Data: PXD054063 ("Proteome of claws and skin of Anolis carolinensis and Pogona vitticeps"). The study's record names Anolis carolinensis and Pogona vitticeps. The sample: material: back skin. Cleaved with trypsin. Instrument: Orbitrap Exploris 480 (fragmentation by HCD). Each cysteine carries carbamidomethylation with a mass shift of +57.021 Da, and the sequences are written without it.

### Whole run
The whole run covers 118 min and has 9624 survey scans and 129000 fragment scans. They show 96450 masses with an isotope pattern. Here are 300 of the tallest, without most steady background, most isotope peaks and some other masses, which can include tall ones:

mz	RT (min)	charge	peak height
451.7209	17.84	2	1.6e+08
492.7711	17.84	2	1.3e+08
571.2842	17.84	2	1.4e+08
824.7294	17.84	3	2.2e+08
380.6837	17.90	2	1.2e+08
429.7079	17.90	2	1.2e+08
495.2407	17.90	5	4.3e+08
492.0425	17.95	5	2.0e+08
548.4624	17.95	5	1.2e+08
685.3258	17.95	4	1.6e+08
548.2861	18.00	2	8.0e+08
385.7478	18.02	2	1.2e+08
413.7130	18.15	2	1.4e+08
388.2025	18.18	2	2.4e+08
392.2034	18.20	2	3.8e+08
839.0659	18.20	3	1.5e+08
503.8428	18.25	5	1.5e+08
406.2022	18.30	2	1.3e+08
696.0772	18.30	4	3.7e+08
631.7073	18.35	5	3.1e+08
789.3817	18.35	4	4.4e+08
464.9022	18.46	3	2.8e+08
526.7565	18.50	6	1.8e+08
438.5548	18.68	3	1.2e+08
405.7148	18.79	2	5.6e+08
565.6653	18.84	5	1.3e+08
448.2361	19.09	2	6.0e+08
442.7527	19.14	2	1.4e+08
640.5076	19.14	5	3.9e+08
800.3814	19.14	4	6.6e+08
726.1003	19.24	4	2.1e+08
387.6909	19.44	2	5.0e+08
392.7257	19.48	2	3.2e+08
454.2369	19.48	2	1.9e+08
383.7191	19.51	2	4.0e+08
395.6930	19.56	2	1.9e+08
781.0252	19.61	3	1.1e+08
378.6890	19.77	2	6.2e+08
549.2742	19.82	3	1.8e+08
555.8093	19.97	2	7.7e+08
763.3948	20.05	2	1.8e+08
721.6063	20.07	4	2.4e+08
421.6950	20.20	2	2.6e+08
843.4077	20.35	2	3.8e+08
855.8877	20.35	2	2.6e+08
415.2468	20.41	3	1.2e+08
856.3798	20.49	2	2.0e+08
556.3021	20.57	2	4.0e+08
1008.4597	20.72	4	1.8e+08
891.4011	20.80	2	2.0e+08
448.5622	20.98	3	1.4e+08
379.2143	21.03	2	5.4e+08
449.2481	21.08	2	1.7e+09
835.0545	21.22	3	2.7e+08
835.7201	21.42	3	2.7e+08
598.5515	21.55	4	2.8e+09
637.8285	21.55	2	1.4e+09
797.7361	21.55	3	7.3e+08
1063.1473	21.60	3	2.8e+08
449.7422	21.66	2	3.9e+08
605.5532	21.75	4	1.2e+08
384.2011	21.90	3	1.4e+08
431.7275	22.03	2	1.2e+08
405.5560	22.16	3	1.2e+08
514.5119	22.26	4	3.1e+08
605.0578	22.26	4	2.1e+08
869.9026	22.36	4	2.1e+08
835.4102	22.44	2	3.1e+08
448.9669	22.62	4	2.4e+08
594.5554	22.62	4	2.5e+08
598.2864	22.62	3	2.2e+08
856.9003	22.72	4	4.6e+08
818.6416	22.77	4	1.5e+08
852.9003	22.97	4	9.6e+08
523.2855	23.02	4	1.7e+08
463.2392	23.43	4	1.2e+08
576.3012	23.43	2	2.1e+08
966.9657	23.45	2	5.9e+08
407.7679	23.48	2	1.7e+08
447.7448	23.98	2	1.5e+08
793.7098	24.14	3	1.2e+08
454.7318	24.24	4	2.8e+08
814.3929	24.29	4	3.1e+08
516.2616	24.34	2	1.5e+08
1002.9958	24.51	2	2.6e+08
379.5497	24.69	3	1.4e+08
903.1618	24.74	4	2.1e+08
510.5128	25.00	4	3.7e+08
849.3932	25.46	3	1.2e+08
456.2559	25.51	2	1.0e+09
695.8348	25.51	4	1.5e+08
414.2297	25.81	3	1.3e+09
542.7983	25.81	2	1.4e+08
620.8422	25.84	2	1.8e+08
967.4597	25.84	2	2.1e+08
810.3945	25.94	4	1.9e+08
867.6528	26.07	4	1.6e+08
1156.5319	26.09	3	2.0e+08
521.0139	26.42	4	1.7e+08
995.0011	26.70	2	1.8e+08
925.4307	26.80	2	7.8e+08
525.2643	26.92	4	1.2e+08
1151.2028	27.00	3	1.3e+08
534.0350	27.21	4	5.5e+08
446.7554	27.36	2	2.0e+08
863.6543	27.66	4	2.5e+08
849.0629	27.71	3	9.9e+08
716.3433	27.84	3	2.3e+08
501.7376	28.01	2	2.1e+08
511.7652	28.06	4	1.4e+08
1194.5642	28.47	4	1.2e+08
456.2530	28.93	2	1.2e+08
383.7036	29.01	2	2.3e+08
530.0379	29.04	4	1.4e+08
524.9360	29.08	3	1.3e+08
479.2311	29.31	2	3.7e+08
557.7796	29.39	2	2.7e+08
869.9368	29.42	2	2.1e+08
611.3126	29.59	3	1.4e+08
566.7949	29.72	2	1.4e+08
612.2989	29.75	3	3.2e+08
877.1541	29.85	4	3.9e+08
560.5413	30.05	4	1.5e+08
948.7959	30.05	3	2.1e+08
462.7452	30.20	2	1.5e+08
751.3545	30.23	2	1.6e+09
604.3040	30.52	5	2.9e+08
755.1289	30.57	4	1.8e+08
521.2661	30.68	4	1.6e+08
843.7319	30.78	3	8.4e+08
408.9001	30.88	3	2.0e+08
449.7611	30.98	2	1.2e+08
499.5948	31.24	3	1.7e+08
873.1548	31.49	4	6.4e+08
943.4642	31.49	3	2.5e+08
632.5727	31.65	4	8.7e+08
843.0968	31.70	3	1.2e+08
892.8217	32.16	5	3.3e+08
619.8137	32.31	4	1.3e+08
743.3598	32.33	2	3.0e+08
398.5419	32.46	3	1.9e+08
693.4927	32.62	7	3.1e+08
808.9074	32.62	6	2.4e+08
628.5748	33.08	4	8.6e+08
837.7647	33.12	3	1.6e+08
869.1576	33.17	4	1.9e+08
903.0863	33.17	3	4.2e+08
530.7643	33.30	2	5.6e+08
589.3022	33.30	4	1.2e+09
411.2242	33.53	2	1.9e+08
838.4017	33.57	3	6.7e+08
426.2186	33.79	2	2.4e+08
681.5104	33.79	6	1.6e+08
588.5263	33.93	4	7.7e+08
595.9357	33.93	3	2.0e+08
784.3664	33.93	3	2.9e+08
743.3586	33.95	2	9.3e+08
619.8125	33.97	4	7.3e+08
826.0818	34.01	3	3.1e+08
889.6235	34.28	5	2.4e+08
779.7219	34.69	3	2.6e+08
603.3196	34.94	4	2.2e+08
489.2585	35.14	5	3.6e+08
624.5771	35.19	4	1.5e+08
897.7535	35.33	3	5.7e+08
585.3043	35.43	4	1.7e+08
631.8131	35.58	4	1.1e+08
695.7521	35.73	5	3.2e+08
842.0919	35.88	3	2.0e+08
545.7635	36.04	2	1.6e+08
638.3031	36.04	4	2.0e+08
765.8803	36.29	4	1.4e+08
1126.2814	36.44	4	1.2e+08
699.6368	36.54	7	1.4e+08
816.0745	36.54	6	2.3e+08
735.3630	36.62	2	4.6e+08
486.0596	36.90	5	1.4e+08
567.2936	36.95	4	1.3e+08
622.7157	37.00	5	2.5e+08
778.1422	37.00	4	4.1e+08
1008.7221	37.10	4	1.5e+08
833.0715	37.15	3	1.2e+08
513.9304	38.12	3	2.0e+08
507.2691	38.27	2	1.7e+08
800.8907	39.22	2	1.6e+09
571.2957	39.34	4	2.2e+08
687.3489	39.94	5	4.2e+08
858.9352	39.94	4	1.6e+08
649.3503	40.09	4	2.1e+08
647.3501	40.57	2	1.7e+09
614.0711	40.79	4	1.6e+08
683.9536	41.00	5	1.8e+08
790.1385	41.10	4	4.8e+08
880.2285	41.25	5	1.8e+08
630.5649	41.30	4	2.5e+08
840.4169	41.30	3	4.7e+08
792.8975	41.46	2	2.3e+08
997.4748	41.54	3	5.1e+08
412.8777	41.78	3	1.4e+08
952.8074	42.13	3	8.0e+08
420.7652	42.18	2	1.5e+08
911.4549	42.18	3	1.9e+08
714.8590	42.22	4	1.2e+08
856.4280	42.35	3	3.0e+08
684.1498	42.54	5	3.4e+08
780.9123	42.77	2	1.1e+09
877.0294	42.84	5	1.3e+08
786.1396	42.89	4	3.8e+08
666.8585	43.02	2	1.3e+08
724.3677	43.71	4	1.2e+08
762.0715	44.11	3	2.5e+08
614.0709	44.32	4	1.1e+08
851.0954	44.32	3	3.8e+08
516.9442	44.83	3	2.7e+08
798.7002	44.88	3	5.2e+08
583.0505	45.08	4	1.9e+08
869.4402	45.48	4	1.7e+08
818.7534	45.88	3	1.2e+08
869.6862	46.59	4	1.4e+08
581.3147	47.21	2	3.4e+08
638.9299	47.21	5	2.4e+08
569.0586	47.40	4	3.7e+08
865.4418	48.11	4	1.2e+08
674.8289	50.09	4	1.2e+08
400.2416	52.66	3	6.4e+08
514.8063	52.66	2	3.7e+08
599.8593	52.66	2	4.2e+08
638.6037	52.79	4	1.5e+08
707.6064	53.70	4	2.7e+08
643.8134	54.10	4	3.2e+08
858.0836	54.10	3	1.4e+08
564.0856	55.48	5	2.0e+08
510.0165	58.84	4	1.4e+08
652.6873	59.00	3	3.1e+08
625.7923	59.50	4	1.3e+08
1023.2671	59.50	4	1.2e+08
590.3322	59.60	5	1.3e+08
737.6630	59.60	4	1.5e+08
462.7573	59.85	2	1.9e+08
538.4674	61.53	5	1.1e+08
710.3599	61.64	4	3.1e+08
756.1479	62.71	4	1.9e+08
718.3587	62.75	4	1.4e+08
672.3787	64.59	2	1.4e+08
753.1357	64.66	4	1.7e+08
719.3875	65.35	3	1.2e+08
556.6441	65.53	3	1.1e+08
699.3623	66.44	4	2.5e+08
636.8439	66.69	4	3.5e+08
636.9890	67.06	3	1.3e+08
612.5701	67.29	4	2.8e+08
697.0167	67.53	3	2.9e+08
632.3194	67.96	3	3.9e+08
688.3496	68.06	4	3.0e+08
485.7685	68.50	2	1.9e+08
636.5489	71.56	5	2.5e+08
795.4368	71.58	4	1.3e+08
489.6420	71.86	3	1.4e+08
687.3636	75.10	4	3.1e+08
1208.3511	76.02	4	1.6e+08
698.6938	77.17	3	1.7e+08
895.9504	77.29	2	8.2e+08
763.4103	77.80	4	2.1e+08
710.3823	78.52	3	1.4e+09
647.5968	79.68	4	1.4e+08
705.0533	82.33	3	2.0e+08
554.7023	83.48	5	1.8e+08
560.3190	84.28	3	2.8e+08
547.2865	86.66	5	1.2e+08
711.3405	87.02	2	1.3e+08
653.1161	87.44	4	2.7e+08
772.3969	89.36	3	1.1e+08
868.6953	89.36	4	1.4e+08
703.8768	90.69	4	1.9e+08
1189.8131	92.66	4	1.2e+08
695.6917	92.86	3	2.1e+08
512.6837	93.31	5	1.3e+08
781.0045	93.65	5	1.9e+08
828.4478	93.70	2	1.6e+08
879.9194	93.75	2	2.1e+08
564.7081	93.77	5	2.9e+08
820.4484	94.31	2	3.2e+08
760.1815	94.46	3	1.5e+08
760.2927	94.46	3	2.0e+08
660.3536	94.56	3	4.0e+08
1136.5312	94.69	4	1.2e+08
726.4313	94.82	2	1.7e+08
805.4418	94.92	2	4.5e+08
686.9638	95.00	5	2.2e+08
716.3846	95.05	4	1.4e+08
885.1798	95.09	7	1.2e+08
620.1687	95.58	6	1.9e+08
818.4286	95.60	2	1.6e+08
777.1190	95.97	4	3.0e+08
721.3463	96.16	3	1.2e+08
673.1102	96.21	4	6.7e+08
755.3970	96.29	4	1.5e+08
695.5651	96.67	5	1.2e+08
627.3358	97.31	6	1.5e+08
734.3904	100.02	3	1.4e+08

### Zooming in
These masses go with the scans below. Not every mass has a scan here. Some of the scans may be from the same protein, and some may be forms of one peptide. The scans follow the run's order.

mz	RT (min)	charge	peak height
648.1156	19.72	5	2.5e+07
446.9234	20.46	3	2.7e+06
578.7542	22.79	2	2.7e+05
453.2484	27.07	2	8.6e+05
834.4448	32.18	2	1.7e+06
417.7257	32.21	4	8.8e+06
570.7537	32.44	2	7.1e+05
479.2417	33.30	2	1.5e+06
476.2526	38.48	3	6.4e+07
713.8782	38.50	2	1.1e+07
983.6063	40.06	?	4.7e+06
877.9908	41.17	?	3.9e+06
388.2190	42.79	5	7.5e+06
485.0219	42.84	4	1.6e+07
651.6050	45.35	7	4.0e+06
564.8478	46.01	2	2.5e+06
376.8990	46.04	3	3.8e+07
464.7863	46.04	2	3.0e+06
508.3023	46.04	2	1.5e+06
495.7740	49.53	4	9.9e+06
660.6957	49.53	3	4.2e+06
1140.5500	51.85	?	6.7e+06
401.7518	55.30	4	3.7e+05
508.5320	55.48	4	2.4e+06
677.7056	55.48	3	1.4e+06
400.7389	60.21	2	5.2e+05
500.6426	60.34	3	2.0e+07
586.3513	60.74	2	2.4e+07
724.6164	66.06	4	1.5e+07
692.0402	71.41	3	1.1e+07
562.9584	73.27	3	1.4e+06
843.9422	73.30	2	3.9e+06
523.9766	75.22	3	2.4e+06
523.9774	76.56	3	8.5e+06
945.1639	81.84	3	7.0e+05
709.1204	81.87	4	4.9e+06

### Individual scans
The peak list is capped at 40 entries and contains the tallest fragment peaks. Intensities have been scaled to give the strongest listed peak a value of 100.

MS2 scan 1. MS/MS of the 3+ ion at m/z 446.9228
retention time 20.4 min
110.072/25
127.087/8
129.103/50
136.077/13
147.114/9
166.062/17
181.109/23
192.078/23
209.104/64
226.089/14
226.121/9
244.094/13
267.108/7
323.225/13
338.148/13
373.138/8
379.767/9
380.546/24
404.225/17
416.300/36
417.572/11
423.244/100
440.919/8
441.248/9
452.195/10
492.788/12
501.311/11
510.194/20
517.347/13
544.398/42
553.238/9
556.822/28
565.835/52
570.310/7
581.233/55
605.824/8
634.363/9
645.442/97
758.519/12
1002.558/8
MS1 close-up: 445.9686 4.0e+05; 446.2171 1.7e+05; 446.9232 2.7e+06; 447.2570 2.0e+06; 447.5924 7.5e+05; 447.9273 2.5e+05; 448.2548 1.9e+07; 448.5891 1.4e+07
ID: AHENEITKLRK (secure)
Fragment assignments: 110.072 = imm(H), 129.103 = y1-H2O, 147.114 = y1, 181.109 = a2, 209.104 = b2, 244.094 = internal-EN, 267.108 = internal-HE, 323.225 = y5²⁺, 338.148 = b3, 373.138 = internal-ENE, 379.767 = y6²⁺, 416.300 = y3, 423.244 = y10³⁺, 440.919 = precursor-H2O³⁺, 441.248 = precursor-NH3³⁺, 452.195 = b4, 501.311 = y8²⁺, 510.194 = internal-HENE, 544.398 = y4, 553.238 = a5, 556.822 = y9-H2O²⁺, 565.835 = y9²⁺, 581.233 = b5, 634.363 = y10²⁺, 645.442 = y5, 758.519 = y6

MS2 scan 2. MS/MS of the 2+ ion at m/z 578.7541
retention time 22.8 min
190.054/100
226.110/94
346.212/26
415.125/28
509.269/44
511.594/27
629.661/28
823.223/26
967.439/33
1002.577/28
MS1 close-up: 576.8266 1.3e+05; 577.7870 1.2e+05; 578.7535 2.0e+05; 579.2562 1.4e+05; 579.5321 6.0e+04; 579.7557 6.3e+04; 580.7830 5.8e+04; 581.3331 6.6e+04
ID: (ac)-M(ox)ESGGGAYGAAK (probable)
Fragment assignments: 190.054 = b1, 346.212 = y4, 509.269 = y5, 967.439 = y11

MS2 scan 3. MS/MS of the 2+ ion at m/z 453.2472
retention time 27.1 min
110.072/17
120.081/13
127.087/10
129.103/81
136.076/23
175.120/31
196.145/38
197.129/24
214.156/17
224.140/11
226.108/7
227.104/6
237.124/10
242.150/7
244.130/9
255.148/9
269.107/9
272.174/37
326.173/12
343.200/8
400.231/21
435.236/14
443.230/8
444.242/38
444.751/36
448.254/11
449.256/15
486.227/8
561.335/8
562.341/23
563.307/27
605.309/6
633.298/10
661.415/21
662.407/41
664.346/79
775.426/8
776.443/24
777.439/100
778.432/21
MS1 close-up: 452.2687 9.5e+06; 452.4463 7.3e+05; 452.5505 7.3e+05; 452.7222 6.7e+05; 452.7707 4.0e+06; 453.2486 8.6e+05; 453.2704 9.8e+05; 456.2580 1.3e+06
ID: QLTYQPR (probable)
Fragment assignments: 136.076 = imm(Y), 175.120 = y1, 214.156 = a2, 224.140 = b2-H2O, 242.150 = b2, 255.148 = y2-NH3, 272.174 = y2, 326.173 = b3-NH3, 343.200 = b3, 400.231 = y3, 444.242 = precursor-H2O²⁺, 563.307 = y4, 664.346 = y5, 777.439 = y6

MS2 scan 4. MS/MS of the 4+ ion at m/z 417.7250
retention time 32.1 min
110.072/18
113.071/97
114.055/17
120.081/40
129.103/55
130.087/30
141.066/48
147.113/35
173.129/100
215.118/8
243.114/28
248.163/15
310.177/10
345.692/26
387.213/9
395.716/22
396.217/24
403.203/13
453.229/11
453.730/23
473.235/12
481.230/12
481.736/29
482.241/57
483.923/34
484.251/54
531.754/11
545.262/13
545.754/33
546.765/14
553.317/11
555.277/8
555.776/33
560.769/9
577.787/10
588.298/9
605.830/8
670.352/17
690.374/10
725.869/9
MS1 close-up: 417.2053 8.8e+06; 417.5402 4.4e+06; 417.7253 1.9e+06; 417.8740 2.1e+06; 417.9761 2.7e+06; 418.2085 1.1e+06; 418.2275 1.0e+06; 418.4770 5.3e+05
ID: SLQELRAHENEITK (probable)
Fragment assignments: 110.072 = imm(H), 129.103 = y1-H2O, 130.087 = y1-NH3, 147.113 = y1, 173.129 = a2, 248.163 = y2, 605.830 = y10²⁺, 670.352 = y11²⁺, 725.869 = y12-NH3²⁺

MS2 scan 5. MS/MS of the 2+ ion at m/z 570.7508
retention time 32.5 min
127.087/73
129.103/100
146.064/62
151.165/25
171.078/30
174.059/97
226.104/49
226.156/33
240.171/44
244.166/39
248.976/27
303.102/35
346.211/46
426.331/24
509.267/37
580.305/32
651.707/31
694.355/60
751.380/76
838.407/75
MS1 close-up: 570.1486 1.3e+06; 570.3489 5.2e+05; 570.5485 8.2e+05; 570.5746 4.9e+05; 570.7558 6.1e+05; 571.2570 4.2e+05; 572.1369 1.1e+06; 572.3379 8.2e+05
ID: (ac)-MESGGGAYGAAK (probable)
Fragment assignments: 129.103 = y1-H2O, 146.064 = a1, 174.059 = b1, 303.102 = b2, 346.211 = y4, 509.267 = y5, 580.305 = y6, 694.355 = y8, 751.380 = y9, 838.407 = y10

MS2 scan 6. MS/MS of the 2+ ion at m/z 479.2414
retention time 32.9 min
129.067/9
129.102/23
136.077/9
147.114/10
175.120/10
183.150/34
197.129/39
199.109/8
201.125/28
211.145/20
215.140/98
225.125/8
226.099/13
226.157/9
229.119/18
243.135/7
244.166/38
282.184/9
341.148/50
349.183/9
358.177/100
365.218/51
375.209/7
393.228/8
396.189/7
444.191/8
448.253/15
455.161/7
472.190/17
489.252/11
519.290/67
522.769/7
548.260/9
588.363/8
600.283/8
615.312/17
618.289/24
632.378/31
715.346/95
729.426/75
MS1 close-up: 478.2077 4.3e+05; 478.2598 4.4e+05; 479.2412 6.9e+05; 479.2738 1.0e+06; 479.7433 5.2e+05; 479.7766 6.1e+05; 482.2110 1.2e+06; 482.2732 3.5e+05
ID: ELPENMPK (secure)
Fragment assignments: 129.102 = y1-H2O, 147.114 = y1, 215.140 = a2, 225.125 = b2-H2O, 226.157 = y2-H2O, 243.135 = b2, 244.166 = y2, 341.148 = internal-PEN, 358.177 = y6²⁺, 375.209 = y3, 472.190 = internal-PENM, 489.252 = y4, 600.283 = y5-H2O, 618.289 = y5, 715.346 = y6

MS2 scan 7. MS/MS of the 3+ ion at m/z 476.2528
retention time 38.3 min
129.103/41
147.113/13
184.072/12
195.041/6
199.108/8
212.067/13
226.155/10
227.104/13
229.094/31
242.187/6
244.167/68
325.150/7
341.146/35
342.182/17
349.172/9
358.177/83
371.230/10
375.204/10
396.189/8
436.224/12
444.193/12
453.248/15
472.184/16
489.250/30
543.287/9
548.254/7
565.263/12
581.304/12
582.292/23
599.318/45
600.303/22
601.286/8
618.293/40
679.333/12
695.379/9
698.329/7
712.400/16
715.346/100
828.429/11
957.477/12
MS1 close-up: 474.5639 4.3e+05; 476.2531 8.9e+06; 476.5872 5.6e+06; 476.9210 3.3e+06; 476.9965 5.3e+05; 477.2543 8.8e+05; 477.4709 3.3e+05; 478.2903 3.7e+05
Against scan 6, the neutral mass is about 469.27 Da heavier. Recurring here: that scan's y1, y2, y3, y4, y5, y6 and y6²⁺. Moved by the same mass: that scan's b2 to 712.400 (b6 here).
ID: NNLKELPENMPK (secure)
Fragment assignments: 129.103 = y1-H2O, 147.113 = y1, 199.108 = internal-PE-CO, 212.067 = b2-NH3, 226.155 = y2-H2O, 227.104 = internal-PE, 229.094 = b2, 242.187 = internal-LK, 244.167 = y2, 325.150 = b3-NH3, 341.146 = internal-PEN, 342.182 = b3, 349.172 = y6-H2O²⁺, 358.177 = y6²⁺, 371.230 = internal-LKE, 375.204 = y3, 453.248 = b4-NH3, 472.184 = internal-PENM, 489.250 = y4, 543.287 = y9²⁺, 581.304 = b5-H2O, 582.292 = b5-NH3, 599.318 = b5, 618.293 = y5, 695.379 = b6-NH3, 712.400 = b6, 715.346 = y6, 828.429 = y7, 957.477 = y8

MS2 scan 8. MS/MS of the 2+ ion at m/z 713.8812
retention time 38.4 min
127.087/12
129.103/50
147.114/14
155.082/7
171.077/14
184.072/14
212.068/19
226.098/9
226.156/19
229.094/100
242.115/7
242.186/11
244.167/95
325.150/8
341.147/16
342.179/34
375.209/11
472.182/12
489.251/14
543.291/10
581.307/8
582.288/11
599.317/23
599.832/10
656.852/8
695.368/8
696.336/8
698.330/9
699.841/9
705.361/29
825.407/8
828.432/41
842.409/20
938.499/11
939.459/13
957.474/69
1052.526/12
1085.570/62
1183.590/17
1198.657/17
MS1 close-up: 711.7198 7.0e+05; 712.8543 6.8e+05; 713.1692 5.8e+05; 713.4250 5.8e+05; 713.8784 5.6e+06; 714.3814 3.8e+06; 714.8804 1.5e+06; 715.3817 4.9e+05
Same neutral mass as scan 7, in a different charge state and at about the same time. Recurring here: that scan's b5, y1, y2, y3, y4, y7, y8 and y9²⁺.
ID: NNLKELPENMPK (probable)
Fragment assignments: 129.103 = y1-H2O, 147.114 = y1, 212.068 = b2-NH3, 226.156 = y2-H2O, 229.094 = b2, 242.186 = internal-LK, 244.167 = y2, 325.150 = b3-NH3, 341.147 = internal-PEN, 342.179 = b3, 375.209 = y3, 489.251 = y4, 543.291 = y9²⁺, 581.307 = b5-H2O, 582.288 = b5-NH3, 599.317 = b5, 599.832 = y10²⁺, 656.852 = y11²⁺, 705.361 = precursor-NH3²⁺, 828.432 = y7, 938.499 = b8, 939.459 = y8-H2O, 957.474 = y8, 1085.570 = y9, 1183.590 = b10, 1198.657 = y10

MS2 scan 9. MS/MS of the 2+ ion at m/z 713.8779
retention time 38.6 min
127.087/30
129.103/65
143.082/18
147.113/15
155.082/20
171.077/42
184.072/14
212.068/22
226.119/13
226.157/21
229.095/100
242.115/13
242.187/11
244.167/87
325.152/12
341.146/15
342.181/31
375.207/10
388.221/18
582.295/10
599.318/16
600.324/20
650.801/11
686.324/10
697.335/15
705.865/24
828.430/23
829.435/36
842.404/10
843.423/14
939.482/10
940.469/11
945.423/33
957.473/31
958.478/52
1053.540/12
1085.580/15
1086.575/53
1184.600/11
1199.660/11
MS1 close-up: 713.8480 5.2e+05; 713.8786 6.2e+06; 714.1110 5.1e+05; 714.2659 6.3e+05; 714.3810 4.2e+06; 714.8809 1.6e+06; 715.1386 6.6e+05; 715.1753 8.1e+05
Same neutral mass as scan 7, at another charge and at about the same time. The peaks in common include scan 7's b2, b3, b5, y1, y2, y3, y7 and y8.
ID: NNLKELPENMPK (secure)
Fragment assignments: 129.103 = y1-H2O, 147.113 = y1, 212.068 = b2-NH3, 226.157 = y2-H2O, 229.095 = b2, 244.167 = y2, 325.152 = b3-NH3, 341.146 = internal-PEN, 342.181 = b3, 375.207 = y3, 582.295 = b5-NH3, 599.318 = b5, 697.335 = y6-H2O, 828.430 = y7, 957.473 = y8, 1085.580 = y9

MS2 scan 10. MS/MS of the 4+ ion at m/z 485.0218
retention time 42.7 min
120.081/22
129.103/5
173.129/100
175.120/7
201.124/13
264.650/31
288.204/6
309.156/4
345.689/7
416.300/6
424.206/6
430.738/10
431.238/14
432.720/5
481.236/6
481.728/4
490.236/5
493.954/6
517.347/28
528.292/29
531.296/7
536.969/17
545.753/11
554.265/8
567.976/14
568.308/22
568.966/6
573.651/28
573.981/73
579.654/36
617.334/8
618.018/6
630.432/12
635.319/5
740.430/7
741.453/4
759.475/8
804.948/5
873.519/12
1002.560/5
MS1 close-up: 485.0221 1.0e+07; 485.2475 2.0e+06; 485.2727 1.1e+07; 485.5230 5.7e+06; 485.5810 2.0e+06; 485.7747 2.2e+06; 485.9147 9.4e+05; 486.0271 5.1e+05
Relative to scan 4, the neutral mass is about 269.19 Da heavier. Shifted by that mass, divided by the ion's charge: that scan's y1 to 416.300 (y3 here), y2 to 517.347 (y4 here), y10²⁺ to 740.430 (y12²⁺ here), y11²⁺ to 804.948 (y13²⁺ here).
ID: SLQELRAHENEITKLR (secure)
Fragment assignments: 173.129 = a2, 175.120 = y1, 201.124 = b2, 288.204 = y2, 416.300 = y3, 493.954 = y12³⁺, 517.347 = y4, 536.969 = y13³⁺, 579.654 = y14³⁺, 630.432 = y5, 740.430 = y12²⁺, 759.475 = y6, 804.948 = y13²⁺, 873.519 = y7, 1002.560 = y8

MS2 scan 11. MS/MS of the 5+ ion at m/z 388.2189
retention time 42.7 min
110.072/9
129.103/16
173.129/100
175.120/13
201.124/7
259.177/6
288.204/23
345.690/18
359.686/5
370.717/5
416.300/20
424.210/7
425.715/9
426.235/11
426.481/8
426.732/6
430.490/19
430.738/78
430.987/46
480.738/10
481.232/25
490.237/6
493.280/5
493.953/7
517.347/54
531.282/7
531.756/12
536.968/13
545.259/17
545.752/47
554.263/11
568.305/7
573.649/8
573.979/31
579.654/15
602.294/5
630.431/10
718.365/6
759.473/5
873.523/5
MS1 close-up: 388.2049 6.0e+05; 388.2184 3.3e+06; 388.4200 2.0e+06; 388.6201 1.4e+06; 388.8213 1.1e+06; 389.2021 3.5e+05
The same neutral mass as scan 10, in a different charge state and at about the same time. Recurring here: that scan's y3, y4, y5, y6, y7, y12³⁺, y13³⁺ and y14³⁺.
ID: SLQELRAHENEITKLR (secure)
Fragment assignments: 110.072 = imm(H), 173.129 = a2, 175.120 = y1, 201.124 = b2, 259.177 = y4²⁺, 288.204 = y2, 416.300 = y3, 493.953 = y12³⁺, 517.347 = y4, 536.968 = y13³⁺, 579.654 = y14³⁺, 630.431 = y5, 759.473 = y6, 873.523 = y7

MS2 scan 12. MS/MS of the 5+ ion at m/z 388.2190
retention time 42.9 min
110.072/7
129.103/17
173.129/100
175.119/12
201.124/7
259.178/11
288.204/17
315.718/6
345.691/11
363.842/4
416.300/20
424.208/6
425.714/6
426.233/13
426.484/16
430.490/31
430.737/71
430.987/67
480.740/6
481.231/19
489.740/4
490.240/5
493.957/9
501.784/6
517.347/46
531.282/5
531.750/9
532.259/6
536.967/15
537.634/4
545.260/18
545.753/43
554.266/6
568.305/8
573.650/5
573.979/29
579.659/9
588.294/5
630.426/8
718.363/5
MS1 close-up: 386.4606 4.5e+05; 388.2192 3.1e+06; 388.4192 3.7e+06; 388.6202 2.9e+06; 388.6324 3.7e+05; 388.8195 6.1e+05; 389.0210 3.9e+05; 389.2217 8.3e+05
The same precursor as scan 11 and at about the same time. Shared peaks include scan 11's y2, y3, y4, y4²⁺, y5, y12³⁺, y13³⁺ and y14³⁺.
ID: SLQELRAHENEITKLR (secure)
Fragment assignments: 110.072 = imm(H), 173.129 = a2, 175.119 = y1, 201.124 = b2, 259.178 = y4²⁺, 288.204 = y2, 315.718 = y5²⁺, 416.300 = y3, 493.957 = y12³⁺, 501.784 = y8²⁺, 517.347 = y4, 536.967 = y13³⁺, 579.659 = y14³⁺, 630.426 = y5

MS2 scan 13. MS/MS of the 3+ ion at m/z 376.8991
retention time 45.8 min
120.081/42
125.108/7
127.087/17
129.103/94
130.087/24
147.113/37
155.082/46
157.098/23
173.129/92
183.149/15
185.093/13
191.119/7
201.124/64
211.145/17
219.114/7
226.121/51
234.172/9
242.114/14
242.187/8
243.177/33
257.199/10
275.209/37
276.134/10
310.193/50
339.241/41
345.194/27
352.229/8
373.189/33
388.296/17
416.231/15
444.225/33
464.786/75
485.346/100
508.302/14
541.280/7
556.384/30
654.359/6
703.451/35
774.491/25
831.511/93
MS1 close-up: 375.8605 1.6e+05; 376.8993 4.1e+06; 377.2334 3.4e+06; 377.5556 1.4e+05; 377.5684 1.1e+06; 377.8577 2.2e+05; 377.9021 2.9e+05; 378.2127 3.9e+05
ID: ISPGAFAPLKK (secure)
Fragment assignments: 120.081 = imm(F), 127.087 = internal-PG-CO, 129.103 = y1-H2O, 130.087 = y1-NH3, 147.113 = y1, 155.082 = internal-PG, 157.098 = internal-SP-CO, 173.129 = a2, 183.149 = internal-PL-CO, 185.093 = internal-SP, 191.119 = internal-AF-CO, 201.124 = b2, 211.145 = internal-PL, 219.114 = internal-AF, 226.121 = internal-PGA, 242.114 = internal-SPG, 242.187 = internal-LK, 243.177 = y4²⁺, 257.199 = y2-H2O, 275.209 = y2, 276.134 = internal-GAF, 310.193 = y9³⁺, 339.241 = internal-PLK, 352.229 = y6²⁺, 373.189 = internal-PGAF, 388.296 = y3, 444.225 = internal-PGAFA, 464.786 = y9²⁺, 485.346 = y4, 508.302 = y10²⁺, 541.280 = internal-PGAFAP, 556.384 = y5, 703.451 = y6, 774.491 = y7, 831.511 = y8

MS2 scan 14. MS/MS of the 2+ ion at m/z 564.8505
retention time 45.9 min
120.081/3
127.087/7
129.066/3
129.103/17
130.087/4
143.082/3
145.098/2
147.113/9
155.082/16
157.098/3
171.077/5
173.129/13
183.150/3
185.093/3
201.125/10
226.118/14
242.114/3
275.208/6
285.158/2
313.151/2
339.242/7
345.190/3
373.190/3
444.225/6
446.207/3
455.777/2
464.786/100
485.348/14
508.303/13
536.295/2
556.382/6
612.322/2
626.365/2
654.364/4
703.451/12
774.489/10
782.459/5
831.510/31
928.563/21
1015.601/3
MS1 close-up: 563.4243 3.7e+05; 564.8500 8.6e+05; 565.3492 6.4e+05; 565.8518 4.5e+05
The same neutral mass as scan 13, at another charge and at about the same time. Shared peaks include scan 13's y2, y4, y5, y6, y7, y8, y9²⁺ and y10²⁺.
ID: ISPGAFAPLKK (probable)
Fragment assignments: 120.081 = imm(F), 127.087 = internal-PG-CO, 129.066 = internal-GA, 129.103 = y1-H2O, 130.087 = y1-NH3, 147.113 = y1, 155.082 = internal-PG, 157.098 = internal-SP-CO, 173.129 = a2, 185.093 = internal-SP, 201.125 = b2, 226.118 = internal-PGA, 242.114 = internal-SPG, 275.208 = y2, 313.151 = internal-SPGA, 339.242 = internal-PLK, 373.190 = internal-PGAF, 444.225 = internal-PGAFA, 464.786 = y9²⁺, 485.348 = y4, 508.303 = y10²⁺, 556.382 = y5, 703.451 = y6, 774.489 = y7, 831.510 = y8, 928.563 = y9, 1015.601 = y10

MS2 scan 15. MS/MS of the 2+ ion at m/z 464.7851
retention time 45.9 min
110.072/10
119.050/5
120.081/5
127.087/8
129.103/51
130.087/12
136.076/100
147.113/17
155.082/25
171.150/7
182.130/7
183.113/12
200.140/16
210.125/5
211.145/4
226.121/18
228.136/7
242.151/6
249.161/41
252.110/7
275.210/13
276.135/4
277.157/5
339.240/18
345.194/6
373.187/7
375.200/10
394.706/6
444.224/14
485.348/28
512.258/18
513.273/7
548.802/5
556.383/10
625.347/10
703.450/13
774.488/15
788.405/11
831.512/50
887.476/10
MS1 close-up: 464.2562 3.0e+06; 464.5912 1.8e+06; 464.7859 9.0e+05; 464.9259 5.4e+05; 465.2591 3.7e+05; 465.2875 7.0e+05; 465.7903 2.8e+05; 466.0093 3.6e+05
Against scan 13, the neutral mass is about 200.12 Da lighter. The two peak together, so the shorter may have broken off the longer in the ion source. Recurring here: scan 13's y1, y2, y4, y5, y6, y7 and y8.
ID: PGAFAPLKK (secure)
Fragment assignments: 120.081 = imm(F), 127.087 = a2, 129.103 = y1-H2O, 130.087 = y1-NH3, 147.113 = y1, 155.082 = b2, 226.121 = b3, 275.210 = y2, 276.135 = internal-GAF, 339.240 = internal-PLK, 345.194 = a4, 373.187 = b4, 444.224 = b5, 485.348 = y4, 556.383 = y5, 703.450 = y6, 774.488 = y7, 831.512 = y8

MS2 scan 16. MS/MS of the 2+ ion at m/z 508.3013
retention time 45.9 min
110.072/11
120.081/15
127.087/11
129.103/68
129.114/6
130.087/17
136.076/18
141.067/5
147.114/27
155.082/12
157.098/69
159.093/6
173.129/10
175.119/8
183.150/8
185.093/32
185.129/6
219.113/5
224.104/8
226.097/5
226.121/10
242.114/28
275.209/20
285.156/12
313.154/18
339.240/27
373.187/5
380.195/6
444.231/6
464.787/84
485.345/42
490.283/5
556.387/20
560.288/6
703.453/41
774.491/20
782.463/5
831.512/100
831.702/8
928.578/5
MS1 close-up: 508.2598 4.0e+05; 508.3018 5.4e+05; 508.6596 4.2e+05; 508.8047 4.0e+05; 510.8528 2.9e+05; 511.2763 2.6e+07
Against scan 15, the neutral mass is about 87.03 Da heavier. The two peak together, so the shorter may have broken off the longer in the ion source. Recurring here: scan 15's y1, y2, y4, y5, y6, y7 and y8. Moved by the same mass: that scan's b2 to 242.114 (b3 here), b3 to 313.154 (b4 here).
ID: SPGAFAPLKK (secure)
Fragment assignments: 120.081 = imm(F), 127.087 = internal-PG-CO, 129.103 = y1-H2O, 130.087 = y1-NH3, 147.114 = y1, 155.082 = internal-PG, 157.098 = a2, 185.093 = b2, 219.113 = internal-AF, 224.104 = b3-H2O, 226.121 = internal-PGA, 242.114 = b3, 275.209 = y2, 285.156 = a4, 313.154 = b4, 339.240 = internal-PLK, 373.187 = internal-PGAF, 464.787 = y9²⁺, 485.345 = y4, 556.387 = y5, 703.453 = y6, 774.491 = y7, 831.512 = y8

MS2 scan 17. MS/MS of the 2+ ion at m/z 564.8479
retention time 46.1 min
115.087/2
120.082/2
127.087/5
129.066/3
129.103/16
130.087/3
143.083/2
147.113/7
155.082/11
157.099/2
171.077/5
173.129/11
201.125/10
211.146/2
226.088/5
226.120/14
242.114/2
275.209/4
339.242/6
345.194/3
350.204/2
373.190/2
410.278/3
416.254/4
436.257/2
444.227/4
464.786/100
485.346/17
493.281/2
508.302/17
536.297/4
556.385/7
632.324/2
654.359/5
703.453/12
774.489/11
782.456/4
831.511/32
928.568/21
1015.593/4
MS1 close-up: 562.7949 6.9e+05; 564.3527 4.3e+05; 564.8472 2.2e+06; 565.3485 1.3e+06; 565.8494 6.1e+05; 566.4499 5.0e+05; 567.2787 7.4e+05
The same precursor as scan 14 and at about the same time. The peaks in common include scan 14's y5, y6, y7, y8, y9, y9²⁺, y10 and y10²⁺.
ID: ISPGAFAPLKK (secure)
Fragment assignments: 120.082 = imm(F), 127.087 = internal-PG-CO, 129.066 = internal-GA, 129.103 = y1-H2O, 130.087 = y1-NH3, 147.113 = y1, 155.082 = internal-PG, 173.129 = a2, 201.125 = b2, 211.146 = internal-PL, 226.120 = internal-PGA, 242.114 = internal-SPG, 275.209 = y2, 339.242 = internal-PLK, 373.190 = internal-PGAF, 410.278 = internal-APLK, 444.227 = internal-PGAFA, 464.786 = y9²⁺, 485.346 = y4, 508.302 = y10²⁺, 556.385 = y5, 703.453 = y6, 774.489 = y7, 831.511 = y8, 928.568 = y9, 1015.593 = y10

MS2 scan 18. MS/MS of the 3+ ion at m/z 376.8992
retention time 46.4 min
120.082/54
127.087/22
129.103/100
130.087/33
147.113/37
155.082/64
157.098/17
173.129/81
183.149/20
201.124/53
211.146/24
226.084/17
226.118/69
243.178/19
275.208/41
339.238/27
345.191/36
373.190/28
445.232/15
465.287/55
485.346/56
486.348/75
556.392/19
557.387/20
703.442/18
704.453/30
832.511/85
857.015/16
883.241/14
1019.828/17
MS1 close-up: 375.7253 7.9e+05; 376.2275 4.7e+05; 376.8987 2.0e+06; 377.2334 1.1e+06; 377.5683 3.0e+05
Same precursor as scan 13. Shared peaks include scan 13's b2, y1, y2, y4, y4²⁺, y5 and y6.
ID: ISPGAFAPLKK (secure)
Fragment assignments: 120.082 = imm(F), 129.103 = y1-H2O, 130.087 = y1-NH3, 147.113 = y1, 173.129 = a2, 201.124 = b2, 226.118 = internal-PGA, 243.178 = y4²⁺, 275.208 = y2, 339.238 = internal-PLK, 373.190 = internal-PGAF, 485.346 = y4, 556.392 = y5, 703.442 = y6

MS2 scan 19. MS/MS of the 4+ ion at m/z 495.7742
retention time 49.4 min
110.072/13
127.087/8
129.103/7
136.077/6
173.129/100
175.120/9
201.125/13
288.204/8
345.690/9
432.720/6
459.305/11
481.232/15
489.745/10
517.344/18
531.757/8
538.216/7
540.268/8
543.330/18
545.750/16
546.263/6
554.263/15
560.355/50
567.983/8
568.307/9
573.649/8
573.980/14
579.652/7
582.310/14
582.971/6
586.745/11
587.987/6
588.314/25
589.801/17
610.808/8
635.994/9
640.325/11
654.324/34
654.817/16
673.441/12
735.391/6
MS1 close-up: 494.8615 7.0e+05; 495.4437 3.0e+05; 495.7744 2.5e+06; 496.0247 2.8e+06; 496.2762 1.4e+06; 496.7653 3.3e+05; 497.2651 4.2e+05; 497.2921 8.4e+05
ID: SLQELRAHENEITK(carb)LR (uncertain)
Fragment assignments: 110.072 = imm(H), 173.129 = a2, 175.120 = y1, 201.125 = b2, 288.204 = y2, 459.305 = y3, 543.330 = y4-NH3, 560.355 = y4, 589.801 = b10²⁺, 654.324 = b11²⁺, 673.441 = y5

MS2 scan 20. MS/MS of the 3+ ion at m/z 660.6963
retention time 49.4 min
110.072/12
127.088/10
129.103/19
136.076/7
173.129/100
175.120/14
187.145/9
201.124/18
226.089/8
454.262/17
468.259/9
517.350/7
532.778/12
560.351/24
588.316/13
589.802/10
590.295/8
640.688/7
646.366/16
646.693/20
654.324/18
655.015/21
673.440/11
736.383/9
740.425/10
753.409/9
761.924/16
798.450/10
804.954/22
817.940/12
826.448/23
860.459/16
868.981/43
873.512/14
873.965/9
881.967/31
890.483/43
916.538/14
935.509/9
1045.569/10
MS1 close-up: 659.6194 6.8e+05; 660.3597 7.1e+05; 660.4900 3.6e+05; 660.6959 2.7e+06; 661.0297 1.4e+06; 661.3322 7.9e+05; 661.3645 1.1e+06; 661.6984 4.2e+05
Relative to scan 12, the neutral mass is about 43.01 Da heavier. The peaks in common include that scan's b2 and y1. Shifted by that mass: that scan's y4 to 560.351, y5 to 673.440.
ID: SLQELRAHENEITK(carb)LR (probable)
Fragment assignments: 110.072 = imm(H), 173.129 = a2, 175.120 = y1, 201.124 = b2, 468.259 = b8²⁺, 532.778 = b9²⁺, 560.351 = y4, 589.802 = b10²⁺, 654.324 = b11²⁺, 655.015 = precursor-NH3³⁺, 673.440 = y5, 753.409 = y12-NH3²⁺, 761.924 = y12²⁺, 798.450 = b7, 817.940 = y13-NH3²⁺, 826.448 = y13²⁺, 881.967 = y14-NH3²⁺, 890.483 = y14²⁺, 935.509 = b8, 1045.569 = y8

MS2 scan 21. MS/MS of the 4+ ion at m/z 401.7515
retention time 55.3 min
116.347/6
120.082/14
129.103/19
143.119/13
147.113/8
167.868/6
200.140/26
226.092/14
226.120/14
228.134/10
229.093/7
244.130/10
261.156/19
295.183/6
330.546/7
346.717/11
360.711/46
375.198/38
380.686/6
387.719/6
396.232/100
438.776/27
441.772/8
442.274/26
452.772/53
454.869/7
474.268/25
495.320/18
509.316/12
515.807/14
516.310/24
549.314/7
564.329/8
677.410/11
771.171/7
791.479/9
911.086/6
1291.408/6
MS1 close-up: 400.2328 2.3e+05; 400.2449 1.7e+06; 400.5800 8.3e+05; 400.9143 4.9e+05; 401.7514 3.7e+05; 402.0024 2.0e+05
ID: NLKNLHALILVNNK (probable)
Fragment assignments: 129.103 = y1-H2O, 147.113 = y1, 200.140 = a2, 228.134 = b2, 229.093 = internal-NN, 244.130 = y2-NH3, 261.156 = y2, 360.711 = b6²⁺, 375.198 = y3, 387.719 = b7-NH3²⁺, 396.232 = b7²⁺, 452.772 = b8²⁺, 474.268 = y4, 509.316 = b9²⁺

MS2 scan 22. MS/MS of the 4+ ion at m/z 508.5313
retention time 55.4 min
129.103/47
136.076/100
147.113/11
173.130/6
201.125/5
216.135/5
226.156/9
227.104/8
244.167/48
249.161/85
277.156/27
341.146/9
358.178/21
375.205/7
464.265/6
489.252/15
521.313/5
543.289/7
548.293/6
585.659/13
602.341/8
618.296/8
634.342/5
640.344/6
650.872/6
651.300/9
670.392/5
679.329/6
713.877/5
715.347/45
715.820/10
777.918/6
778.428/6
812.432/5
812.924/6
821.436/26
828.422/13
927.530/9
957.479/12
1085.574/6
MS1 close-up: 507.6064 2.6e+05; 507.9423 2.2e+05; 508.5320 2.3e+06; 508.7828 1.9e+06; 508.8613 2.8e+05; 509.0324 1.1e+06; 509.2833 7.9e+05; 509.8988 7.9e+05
Against scan 8, this peptide measures about 604.35 Da heavier. Recurring here: that scan's y1, y2, y3, y4, y7, y8, y9 and y9²⁺.
ID: LYLSKNNLKELPENMPK (secure)
Fragment assignments: 129.103 = y1-H2O, 136.076 = imm(Y), 147.113 = y1, 173.130 = internal-LS-CO, 201.125 = internal-LS, 216.135 = internal-SK, 226.156 = y2-H2O, 227.104 = internal-PE, 244.167 = y2, 249.161 = a2, 277.156 = b2, 341.146 = internal-PEN, 358.178 = y6²⁺, 375.205 = y3, 489.252 = y4, 543.289 = y9²⁺, 585.659 = y15³⁺, 602.341 = b10²⁺, 618.296 = y5, 713.877 = y12²⁺, 715.347 = y6, 777.918 = y13²⁺, 812.432 = y14-H2O²⁺, 812.924 = y14-NH3²⁺, 821.436 = y14²⁺, 828.422 = y7, 957.479 = y8, 1085.574 = y9

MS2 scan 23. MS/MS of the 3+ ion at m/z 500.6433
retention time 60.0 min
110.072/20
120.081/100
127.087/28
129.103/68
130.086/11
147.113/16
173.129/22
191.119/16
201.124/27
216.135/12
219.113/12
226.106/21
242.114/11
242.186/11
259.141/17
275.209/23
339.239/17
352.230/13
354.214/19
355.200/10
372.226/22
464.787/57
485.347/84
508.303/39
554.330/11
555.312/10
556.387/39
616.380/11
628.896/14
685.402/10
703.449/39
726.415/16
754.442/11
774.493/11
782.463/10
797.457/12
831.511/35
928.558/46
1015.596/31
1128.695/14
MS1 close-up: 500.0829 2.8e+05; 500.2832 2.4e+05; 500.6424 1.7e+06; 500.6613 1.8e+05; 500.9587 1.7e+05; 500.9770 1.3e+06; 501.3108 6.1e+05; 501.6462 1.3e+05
Against scan 14, the neutral mass is about 371.22 Da heavier. Recurring here: that scan's y5, y6, y7, y8, y9, y9²⁺, y10 and y10²⁺.
ID: (carb)-ISKISPGAFAPLKK (favoured); alternatively ISK(carb)ISPGAFAPLKK (outside chance)
Fragment assignments, assuming the first: 120.081 = imm(F), 129.103 = a1, 130.086 = y1-NH3, 147.113 = y1, 173.129 = internal-IS-CO, 191.119 = internal-AF-CO, 201.124 = internal-IS, 216.135 = a2, 219.113 = internal-AF, 242.114 = internal-SPG, 242.186 = internal-KI, 275.209 = y2, 339.239 = internal-PLK, 352.230 = y6²⁺, 354.214 = b3-H2O, 355.200 = b3-NH3, 372.226 = b3, 464.787 = y9²⁺, 485.347 = y4, 508.303 = y10²⁺, 554.330 = b5-H2O, 555.312 = b5-NH3, 556.387 = y5, 628.896 = y12²⁺, 703.449 = y6, 726.415 = b7, 774.493 = y7, 797.457 = b8, 831.511 = y8, 928.558 = y9, 1015.596 = y10, 1128.695 = y11

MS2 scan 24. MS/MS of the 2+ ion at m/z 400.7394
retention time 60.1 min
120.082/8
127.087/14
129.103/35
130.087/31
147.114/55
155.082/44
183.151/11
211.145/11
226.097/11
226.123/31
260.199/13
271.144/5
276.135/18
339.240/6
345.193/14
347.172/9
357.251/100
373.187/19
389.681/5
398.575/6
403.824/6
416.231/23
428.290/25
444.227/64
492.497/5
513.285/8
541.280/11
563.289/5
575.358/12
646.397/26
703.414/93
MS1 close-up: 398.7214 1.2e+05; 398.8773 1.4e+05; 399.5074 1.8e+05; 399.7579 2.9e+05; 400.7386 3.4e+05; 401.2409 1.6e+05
Against scan 15, this peptide measures about 128.09 Da lighter. The peaks in common include that scan's b2, b3, b4, b5 and y1. Moved by the same mass: scan 15's y4 to 357.251 (y3 here), y5 to 428.290 (y4 here), y6 to 575.358 (y5 here), y7 to 646.397 (y6 here), y8 to 703.414 (y7 here).
ID: PGAFAPLK (secure)
Fragment assignments: 120.082 = imm(F), 127.087 = a2, 129.103 = y1-H2O, 130.087 = y1-NH3, 147.114 = y1, 155.082 = b2, 183.151 = internal-PL-CO, 211.145 = internal-PL, 226.123 = b3, 260.199 = y2, 276.135 = internal-GAF, 339.240 = y3-H2O, 345.193 = a4, 347.172 = internal-GAFA, 357.251 = y3, 373.187 = b4, 416.231 = a5, 428.290 = y4, 444.227 = b5, 513.285 = a6, 541.280 = b6, 575.358 = y5, 646.397 = y6, 703.414 = y7

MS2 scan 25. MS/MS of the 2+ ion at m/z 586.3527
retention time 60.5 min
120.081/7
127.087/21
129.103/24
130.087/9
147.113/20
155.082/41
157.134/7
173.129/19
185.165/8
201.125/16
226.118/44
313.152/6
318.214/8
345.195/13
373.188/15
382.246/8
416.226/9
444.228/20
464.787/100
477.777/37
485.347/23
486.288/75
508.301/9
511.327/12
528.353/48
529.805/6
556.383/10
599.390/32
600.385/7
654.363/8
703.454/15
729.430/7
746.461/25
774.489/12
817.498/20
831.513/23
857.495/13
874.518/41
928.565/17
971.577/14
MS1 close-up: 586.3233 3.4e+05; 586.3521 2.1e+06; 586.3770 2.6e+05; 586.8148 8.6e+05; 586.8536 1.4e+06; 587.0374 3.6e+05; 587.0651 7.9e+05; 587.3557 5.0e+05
Compared with scan 14, the neutral mass is about 43.00 Da heavier. Recurring here: scan 14's b2 and y1. Moved by the same mass: scan 14's y2 to 318.214, y4 to 528.353, y5 to 599.390, y6 to 746.461, y7 to 817.498.
ID: ISPGAFAPLK(carb)K (probable)
Fragment assignments: 120.081 = imm(F), 127.087 = internal-PG-CO, 129.103 = y1-H2O, 130.087 = y1-NH3, 147.113 = y1, 155.082 = internal-PG, 173.129 = a2, 201.125 = b2, 226.118 = internal-PGA, 313.152 = internal-SPGA, 318.214 = y2, 373.188 = internal-PGAF, 382.246 = internal-PLK(carb), 444.228 = internal-PGAFA, 477.777 = y9-NH3²⁺, 486.288 = y9²⁺, 511.327 = y4-NH3, 528.353 = y4, 529.805 = y10²⁺, 599.390 = y5, 729.430 = y6-NH3, 746.461 = y6, 817.498 = y7, 857.495 = y8-NH3, 874.518 = y8, 971.577 = y9

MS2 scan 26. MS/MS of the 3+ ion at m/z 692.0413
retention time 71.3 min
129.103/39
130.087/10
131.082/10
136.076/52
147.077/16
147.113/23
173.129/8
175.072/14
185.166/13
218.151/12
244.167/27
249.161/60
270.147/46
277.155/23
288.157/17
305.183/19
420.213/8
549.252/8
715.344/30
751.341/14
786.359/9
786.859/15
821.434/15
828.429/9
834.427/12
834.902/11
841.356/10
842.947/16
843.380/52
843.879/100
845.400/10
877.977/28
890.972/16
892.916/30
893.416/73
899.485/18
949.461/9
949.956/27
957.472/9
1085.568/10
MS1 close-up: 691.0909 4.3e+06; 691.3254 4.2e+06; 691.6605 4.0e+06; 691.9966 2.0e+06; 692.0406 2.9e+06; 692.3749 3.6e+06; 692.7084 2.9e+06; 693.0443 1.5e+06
Against scan 22, the neutral mass is about 43.01 Da heavier. Recurring here: scan 22's b2, y1, y2, y6, y7, y8 and y9. Shifted by that mass, divided by the ion's charge: that scan's y14²⁺ to 842.947.
ID: LYLSK(carb)NNLKELPENMPK (favoured)
Fragment assignments: 129.103 = y1-H2O, 130.087 = y1-NH3, 136.076 = imm(Y), 147.113 = y1, 244.167 = y2, 249.161 = a2, 277.155 = b2, 715.344 = y6, 828.429 = y7, 834.427 = y14-NH3²⁺, 842.947 = y14²⁺, 890.972 = y15-NH3²⁺, 899.485 = y15²⁺, 957.472 = y8, 1085.568 = y9

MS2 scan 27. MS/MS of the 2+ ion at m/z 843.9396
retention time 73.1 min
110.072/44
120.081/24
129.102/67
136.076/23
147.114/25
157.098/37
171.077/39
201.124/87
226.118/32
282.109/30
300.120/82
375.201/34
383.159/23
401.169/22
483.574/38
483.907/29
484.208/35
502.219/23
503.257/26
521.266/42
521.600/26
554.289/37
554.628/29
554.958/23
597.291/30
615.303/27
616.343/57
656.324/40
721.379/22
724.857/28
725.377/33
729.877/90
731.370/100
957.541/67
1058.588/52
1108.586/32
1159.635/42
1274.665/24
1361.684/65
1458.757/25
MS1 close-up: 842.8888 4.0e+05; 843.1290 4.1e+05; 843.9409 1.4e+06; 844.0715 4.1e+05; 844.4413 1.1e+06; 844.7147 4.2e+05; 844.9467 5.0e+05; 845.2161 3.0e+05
ID: DLPSDTTLLDLQNNK (secure)
Fragment assignments: 129.102 = y1-H2O, 147.114 = y1, 201.124 = a2, 282.109 = internal-PSD-H2O, 300.120 = internal-PSD, 375.201 = y3, 401.169 = internal-PSDT, 502.219 = internal-PSDTT, 503.257 = y4, 615.303 = internal-PSDTTL, 616.343 = y5, 729.877 = y13²⁺, 731.370 = y6, 957.541 = y8, 1058.588 = y9, 1159.635 = y10, 1274.665 = y11, 1361.684 = y12, 1458.757 = y13

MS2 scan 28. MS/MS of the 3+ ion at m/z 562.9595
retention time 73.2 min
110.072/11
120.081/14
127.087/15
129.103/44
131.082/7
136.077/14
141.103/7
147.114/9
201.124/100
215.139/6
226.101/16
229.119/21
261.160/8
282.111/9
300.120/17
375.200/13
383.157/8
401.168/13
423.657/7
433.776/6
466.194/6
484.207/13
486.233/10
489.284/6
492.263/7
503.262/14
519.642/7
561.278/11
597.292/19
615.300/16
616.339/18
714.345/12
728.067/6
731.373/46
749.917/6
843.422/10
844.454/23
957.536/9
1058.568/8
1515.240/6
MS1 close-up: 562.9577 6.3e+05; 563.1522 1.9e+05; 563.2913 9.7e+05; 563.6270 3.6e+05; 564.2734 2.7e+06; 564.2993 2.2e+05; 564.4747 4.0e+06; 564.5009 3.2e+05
The same neutral mass as scan 27, in a different charge state and at about the same time. The peaks in common include that scan's y1, y3, y4, y5, y6, y8 and y9.
ID: DLPSDTTLLDLQNNK (secure)
Fragment assignments: 129.103 = y1-H2O, 131.082 = y2²⁺, 147.114 = y1, 201.124 = a2, 215.139 = internal-TL, 229.119 = b2, 261.160 = y2, 282.111 = internal-PSD-H2O, 300.120 = internal-PSD, 375.200 = y3, 401.168 = internal-PSDT, 486.233 = y4-NH3, 503.262 = y4, 615.300 = internal-PSDTTL, 616.339 = y5, 714.345 = y6-NH3, 731.373 = y6, 843.422 = b8, 844.454 = y7, 957.536 = y8, 1058.568 = y9

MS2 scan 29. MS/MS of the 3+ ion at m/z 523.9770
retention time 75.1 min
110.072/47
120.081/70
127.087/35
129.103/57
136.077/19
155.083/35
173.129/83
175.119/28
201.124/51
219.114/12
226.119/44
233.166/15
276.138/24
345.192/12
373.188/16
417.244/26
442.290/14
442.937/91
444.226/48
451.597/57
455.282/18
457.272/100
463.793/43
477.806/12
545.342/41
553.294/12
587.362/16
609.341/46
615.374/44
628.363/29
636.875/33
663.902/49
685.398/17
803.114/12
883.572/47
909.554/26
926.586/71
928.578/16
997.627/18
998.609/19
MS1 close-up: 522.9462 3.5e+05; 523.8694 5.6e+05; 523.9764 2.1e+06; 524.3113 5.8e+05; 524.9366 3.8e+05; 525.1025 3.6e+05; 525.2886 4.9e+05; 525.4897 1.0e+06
Relative to scan 25, the neutral mass is about 398.22 Da heavier. Recurring here: scan 25's b2. Shifted by that mass, divided by the ion's charge: that scan's y1 to 545.342 (y4 here), y4 to 926.586 (y7 here), y5 to 997.627 (y8 here), y9²⁺ to 685.398 (y12²⁺ here).
ID: ISPGAFAPLK(carb)KLER (favoured); alternatively (carb)-ISPGAFAPLKKLER (outside chance)
Fragment assignments, assuming the first: 120.081 = imm(F), 173.129 = a2, 175.119 = y1, 201.124 = b2, 226.119 = internal-PGA, 373.188 = internal-PGAF, 417.244 = y3, 444.226 = internal-PGAFA, 455.282 = y7-NH3²⁺, 457.272 = y12³⁺, 463.793 = y7²⁺, 545.342 = y4, 628.363 = y11-NH3²⁺, 636.875 = y11²⁺, 685.398 = y12²⁺, 909.554 = y7-NH3, 926.586 = y7, 997.627 = y8

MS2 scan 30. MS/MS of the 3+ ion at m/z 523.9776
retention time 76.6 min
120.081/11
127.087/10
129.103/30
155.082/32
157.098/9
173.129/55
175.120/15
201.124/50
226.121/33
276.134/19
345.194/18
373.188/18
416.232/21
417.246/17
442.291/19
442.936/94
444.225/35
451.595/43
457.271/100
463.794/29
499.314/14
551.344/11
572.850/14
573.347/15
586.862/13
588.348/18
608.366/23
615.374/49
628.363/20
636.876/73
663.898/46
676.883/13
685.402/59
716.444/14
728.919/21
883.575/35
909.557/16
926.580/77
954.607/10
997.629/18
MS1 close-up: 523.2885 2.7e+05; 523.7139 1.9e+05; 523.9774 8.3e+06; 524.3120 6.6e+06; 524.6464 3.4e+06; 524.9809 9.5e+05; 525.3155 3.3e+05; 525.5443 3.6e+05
Against scan 25, the neutral mass is about 398.22 Da heavier. Recurring here: that scan's b2. Moved by the same mass, divided by the ion's charge: that scan's y2 to 716.444 (y5 here), y4 to 926.580 (y7 here), y9²⁺ to 685.402 (y12²⁺ here), y10²⁺ to 728.919 (y13²⁺ here).
ID: ISPGAFAPLKK(carb)LER (probable)
Fragment assignments: 120.081 = imm(F), 127.087 = internal-PG-CO, 155.082 = internal-PG, 173.129 = a2, 175.120 = y1, 201.124 = b2, 226.121 = internal-PGA, 276.134 = internal-GAF, 373.188 = internal-PGAF, 417.246 = y3, 444.225 = internal-PGAFA, 457.271 = y12³⁺, 463.794 = y7²⁺, 499.314 = y8²⁺, 572.850 = y9²⁺, 573.347 = y9²⁺+i, 588.348 = y4, 608.366 = y10²⁺, 628.363 = y11-NH3²⁺, 636.876 = y11²⁺, 685.402 = y12²⁺, 716.444 = y5, 728.919 = y13²⁺, 909.557 = y7-NH3, 926.580 = y7

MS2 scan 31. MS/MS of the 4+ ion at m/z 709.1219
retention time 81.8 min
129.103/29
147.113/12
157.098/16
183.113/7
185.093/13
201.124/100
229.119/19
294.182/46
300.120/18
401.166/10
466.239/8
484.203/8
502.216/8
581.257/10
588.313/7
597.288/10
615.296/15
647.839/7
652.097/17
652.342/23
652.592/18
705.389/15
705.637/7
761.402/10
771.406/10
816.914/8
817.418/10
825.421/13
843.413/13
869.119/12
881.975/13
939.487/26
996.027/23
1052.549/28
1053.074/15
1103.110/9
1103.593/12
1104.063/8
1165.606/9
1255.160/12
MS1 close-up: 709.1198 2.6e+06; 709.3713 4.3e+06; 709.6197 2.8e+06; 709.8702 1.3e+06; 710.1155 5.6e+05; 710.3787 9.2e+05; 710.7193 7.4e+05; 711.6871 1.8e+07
Compared with scan 28, the neutral mass is about 1146.60 Da heavier. Recurring here: scan 28's b2, b8 and y1.
ID: DLPSDTTLLDLQNNKITEIKDGDFK (secure)
Fragment assignments: 129.103 = y1-H2O, 147.113 = y1, 157.098 = internal-PS-CO, 185.093 = internal-PS, 201.124 = a2, 229.119 = b2, 294.182 = y2, 300.120 = internal-PSD, 401.166 = internal-PSDT, 466.239 = y4, 502.216 = internal-PSDTT, 581.257 = y5, 588.313 = y15³⁺, 615.296 = internal-PSDTTL, 761.402 = y13²⁺, 816.914 = y14-NH3²⁺, 817.418 = y14-NH3²⁺+i, 825.421 = y14²⁺, 843.413 = b8, 869.119 = y23³⁺, 881.975 = y15²⁺, 939.487 = y16²⁺, 996.027 = y17²⁺, 1103.110 = y19²⁺, 1165.606 = y10

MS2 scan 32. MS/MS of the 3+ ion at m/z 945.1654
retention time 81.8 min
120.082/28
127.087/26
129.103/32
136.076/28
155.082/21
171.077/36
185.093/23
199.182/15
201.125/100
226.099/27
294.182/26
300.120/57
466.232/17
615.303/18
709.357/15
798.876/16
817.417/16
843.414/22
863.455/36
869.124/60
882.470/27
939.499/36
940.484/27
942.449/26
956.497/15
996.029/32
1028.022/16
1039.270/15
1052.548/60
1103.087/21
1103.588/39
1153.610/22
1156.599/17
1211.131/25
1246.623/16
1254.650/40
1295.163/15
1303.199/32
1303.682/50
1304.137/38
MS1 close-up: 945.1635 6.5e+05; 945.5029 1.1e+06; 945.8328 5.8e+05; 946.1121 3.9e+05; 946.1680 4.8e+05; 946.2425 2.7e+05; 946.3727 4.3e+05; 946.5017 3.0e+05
The same neutral mass as scan 31, at another charge and at about the same time. The peaks in common include that scan's b8, y2, y4, y16²⁺, y17²⁺, y19²⁺ and y23³⁺.
ID: DLPSDTTLLDLQNNKITEIKDGDFK (probable)
Fragment assignments: 120.082 = imm(F), 129.103 = y1-H2O, 185.093 = internal-PS, 201.125 = a2, 294.182 = y2, 300.120 = internal-PSD, 466.232 = y4, 615.303 = internal-PSDTTL, 709.357 = y6, 843.414 = b8, 869.124 = y23³⁺, 882.470 = b16-H2O²⁺, 939.499 = y16²⁺, 956.497 = b9, 996.029 = y17²⁺, 1103.087 = y19²⁺, 1103.588 = y19²⁺+i, 1153.610 = y20²⁺, 1211.131 = y21²⁺, 1254.650 = y22²⁺

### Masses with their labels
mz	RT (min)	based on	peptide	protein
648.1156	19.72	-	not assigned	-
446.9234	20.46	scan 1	AHENEITKLRK	DCN
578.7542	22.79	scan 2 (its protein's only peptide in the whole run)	(ac)-M(ox)ESGGGAYGAAK	SYNGR2 (rests on one peptide)
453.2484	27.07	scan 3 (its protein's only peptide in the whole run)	QLTYQPR	CYC1 (rests on one peptide)
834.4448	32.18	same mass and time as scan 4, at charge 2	SLQELRAHENEITK	DCN
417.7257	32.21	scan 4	SLQELRAHENEITK	DCN
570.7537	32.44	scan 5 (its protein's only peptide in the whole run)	(ac)-MESGGGAYGAAK	SYNGR2 (rests on one peptide)
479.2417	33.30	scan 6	ELPENMPK	DCN
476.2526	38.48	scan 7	NNLKELPENMPK	DCN
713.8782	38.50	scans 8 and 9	NNLKELPENMPK	DCN
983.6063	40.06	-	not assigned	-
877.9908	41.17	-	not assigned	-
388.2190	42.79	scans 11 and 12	SLQELRAHENEITKLR	DCN
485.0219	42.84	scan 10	SLQELRAHENEITKLR	DCN
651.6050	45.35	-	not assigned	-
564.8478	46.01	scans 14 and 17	ISPGAFAPLKK	DCN
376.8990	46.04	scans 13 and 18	ISPGAFAPLKK	DCN
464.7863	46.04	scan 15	PGAFAPLKK	DCN
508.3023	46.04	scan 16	SPGAFAPLKK	DCN
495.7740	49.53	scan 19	SLQELRAHENEITK(carb)LR (only a guess)	DCN, if the peptide is right
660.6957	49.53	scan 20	SLQELRAHENEITK(carb)LR	DCN
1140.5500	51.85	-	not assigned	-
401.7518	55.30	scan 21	NLKNLHALILVNNK	DCN
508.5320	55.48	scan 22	LYLSKNNLKELPENMPK	DCN
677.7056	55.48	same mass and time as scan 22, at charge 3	LYLSKNNLKELPENMPK	DCN
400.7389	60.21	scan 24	PGAFAPLK	DCN
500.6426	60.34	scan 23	(carb)-ISKISPGAFAPLKK (site uncertain)	DCN
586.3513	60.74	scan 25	ISPGAFAPLK(carb)K	DCN
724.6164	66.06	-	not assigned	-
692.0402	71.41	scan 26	LYLSK(carb)NNLKELPENMPK (uncertain)	DCN, if the peptide is right
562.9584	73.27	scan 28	DLPSDTTLLDLQNNK	DCN
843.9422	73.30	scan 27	DLPSDTTLLDLQNNK	DCN
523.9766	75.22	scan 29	ISPGAFAPLK(carb)KLER (site uncertain)	DCN
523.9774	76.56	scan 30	ISPGAFAPLKK(carb)LER	DCN
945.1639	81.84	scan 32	DLPSDTTLLDLQNNKITEIKDGDFK	DCN
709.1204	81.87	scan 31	DLPSDTTLLDLQNNKITEIKDGDFK	DCN

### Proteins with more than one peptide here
- Scans 1, 4, 6, 7, 8, 9, 10, 11, 12, 13, 14, 15, 16, 17, 18, 20, 21, 22, 23, 24, 25, 27, 28, 29, 30, 31 and 32: 15 peptides of Decorin (DCN, A0A6J0S9P1). These scans cover residues 76-165 of its 357 residues. Scans 19 and 26 may belong here too.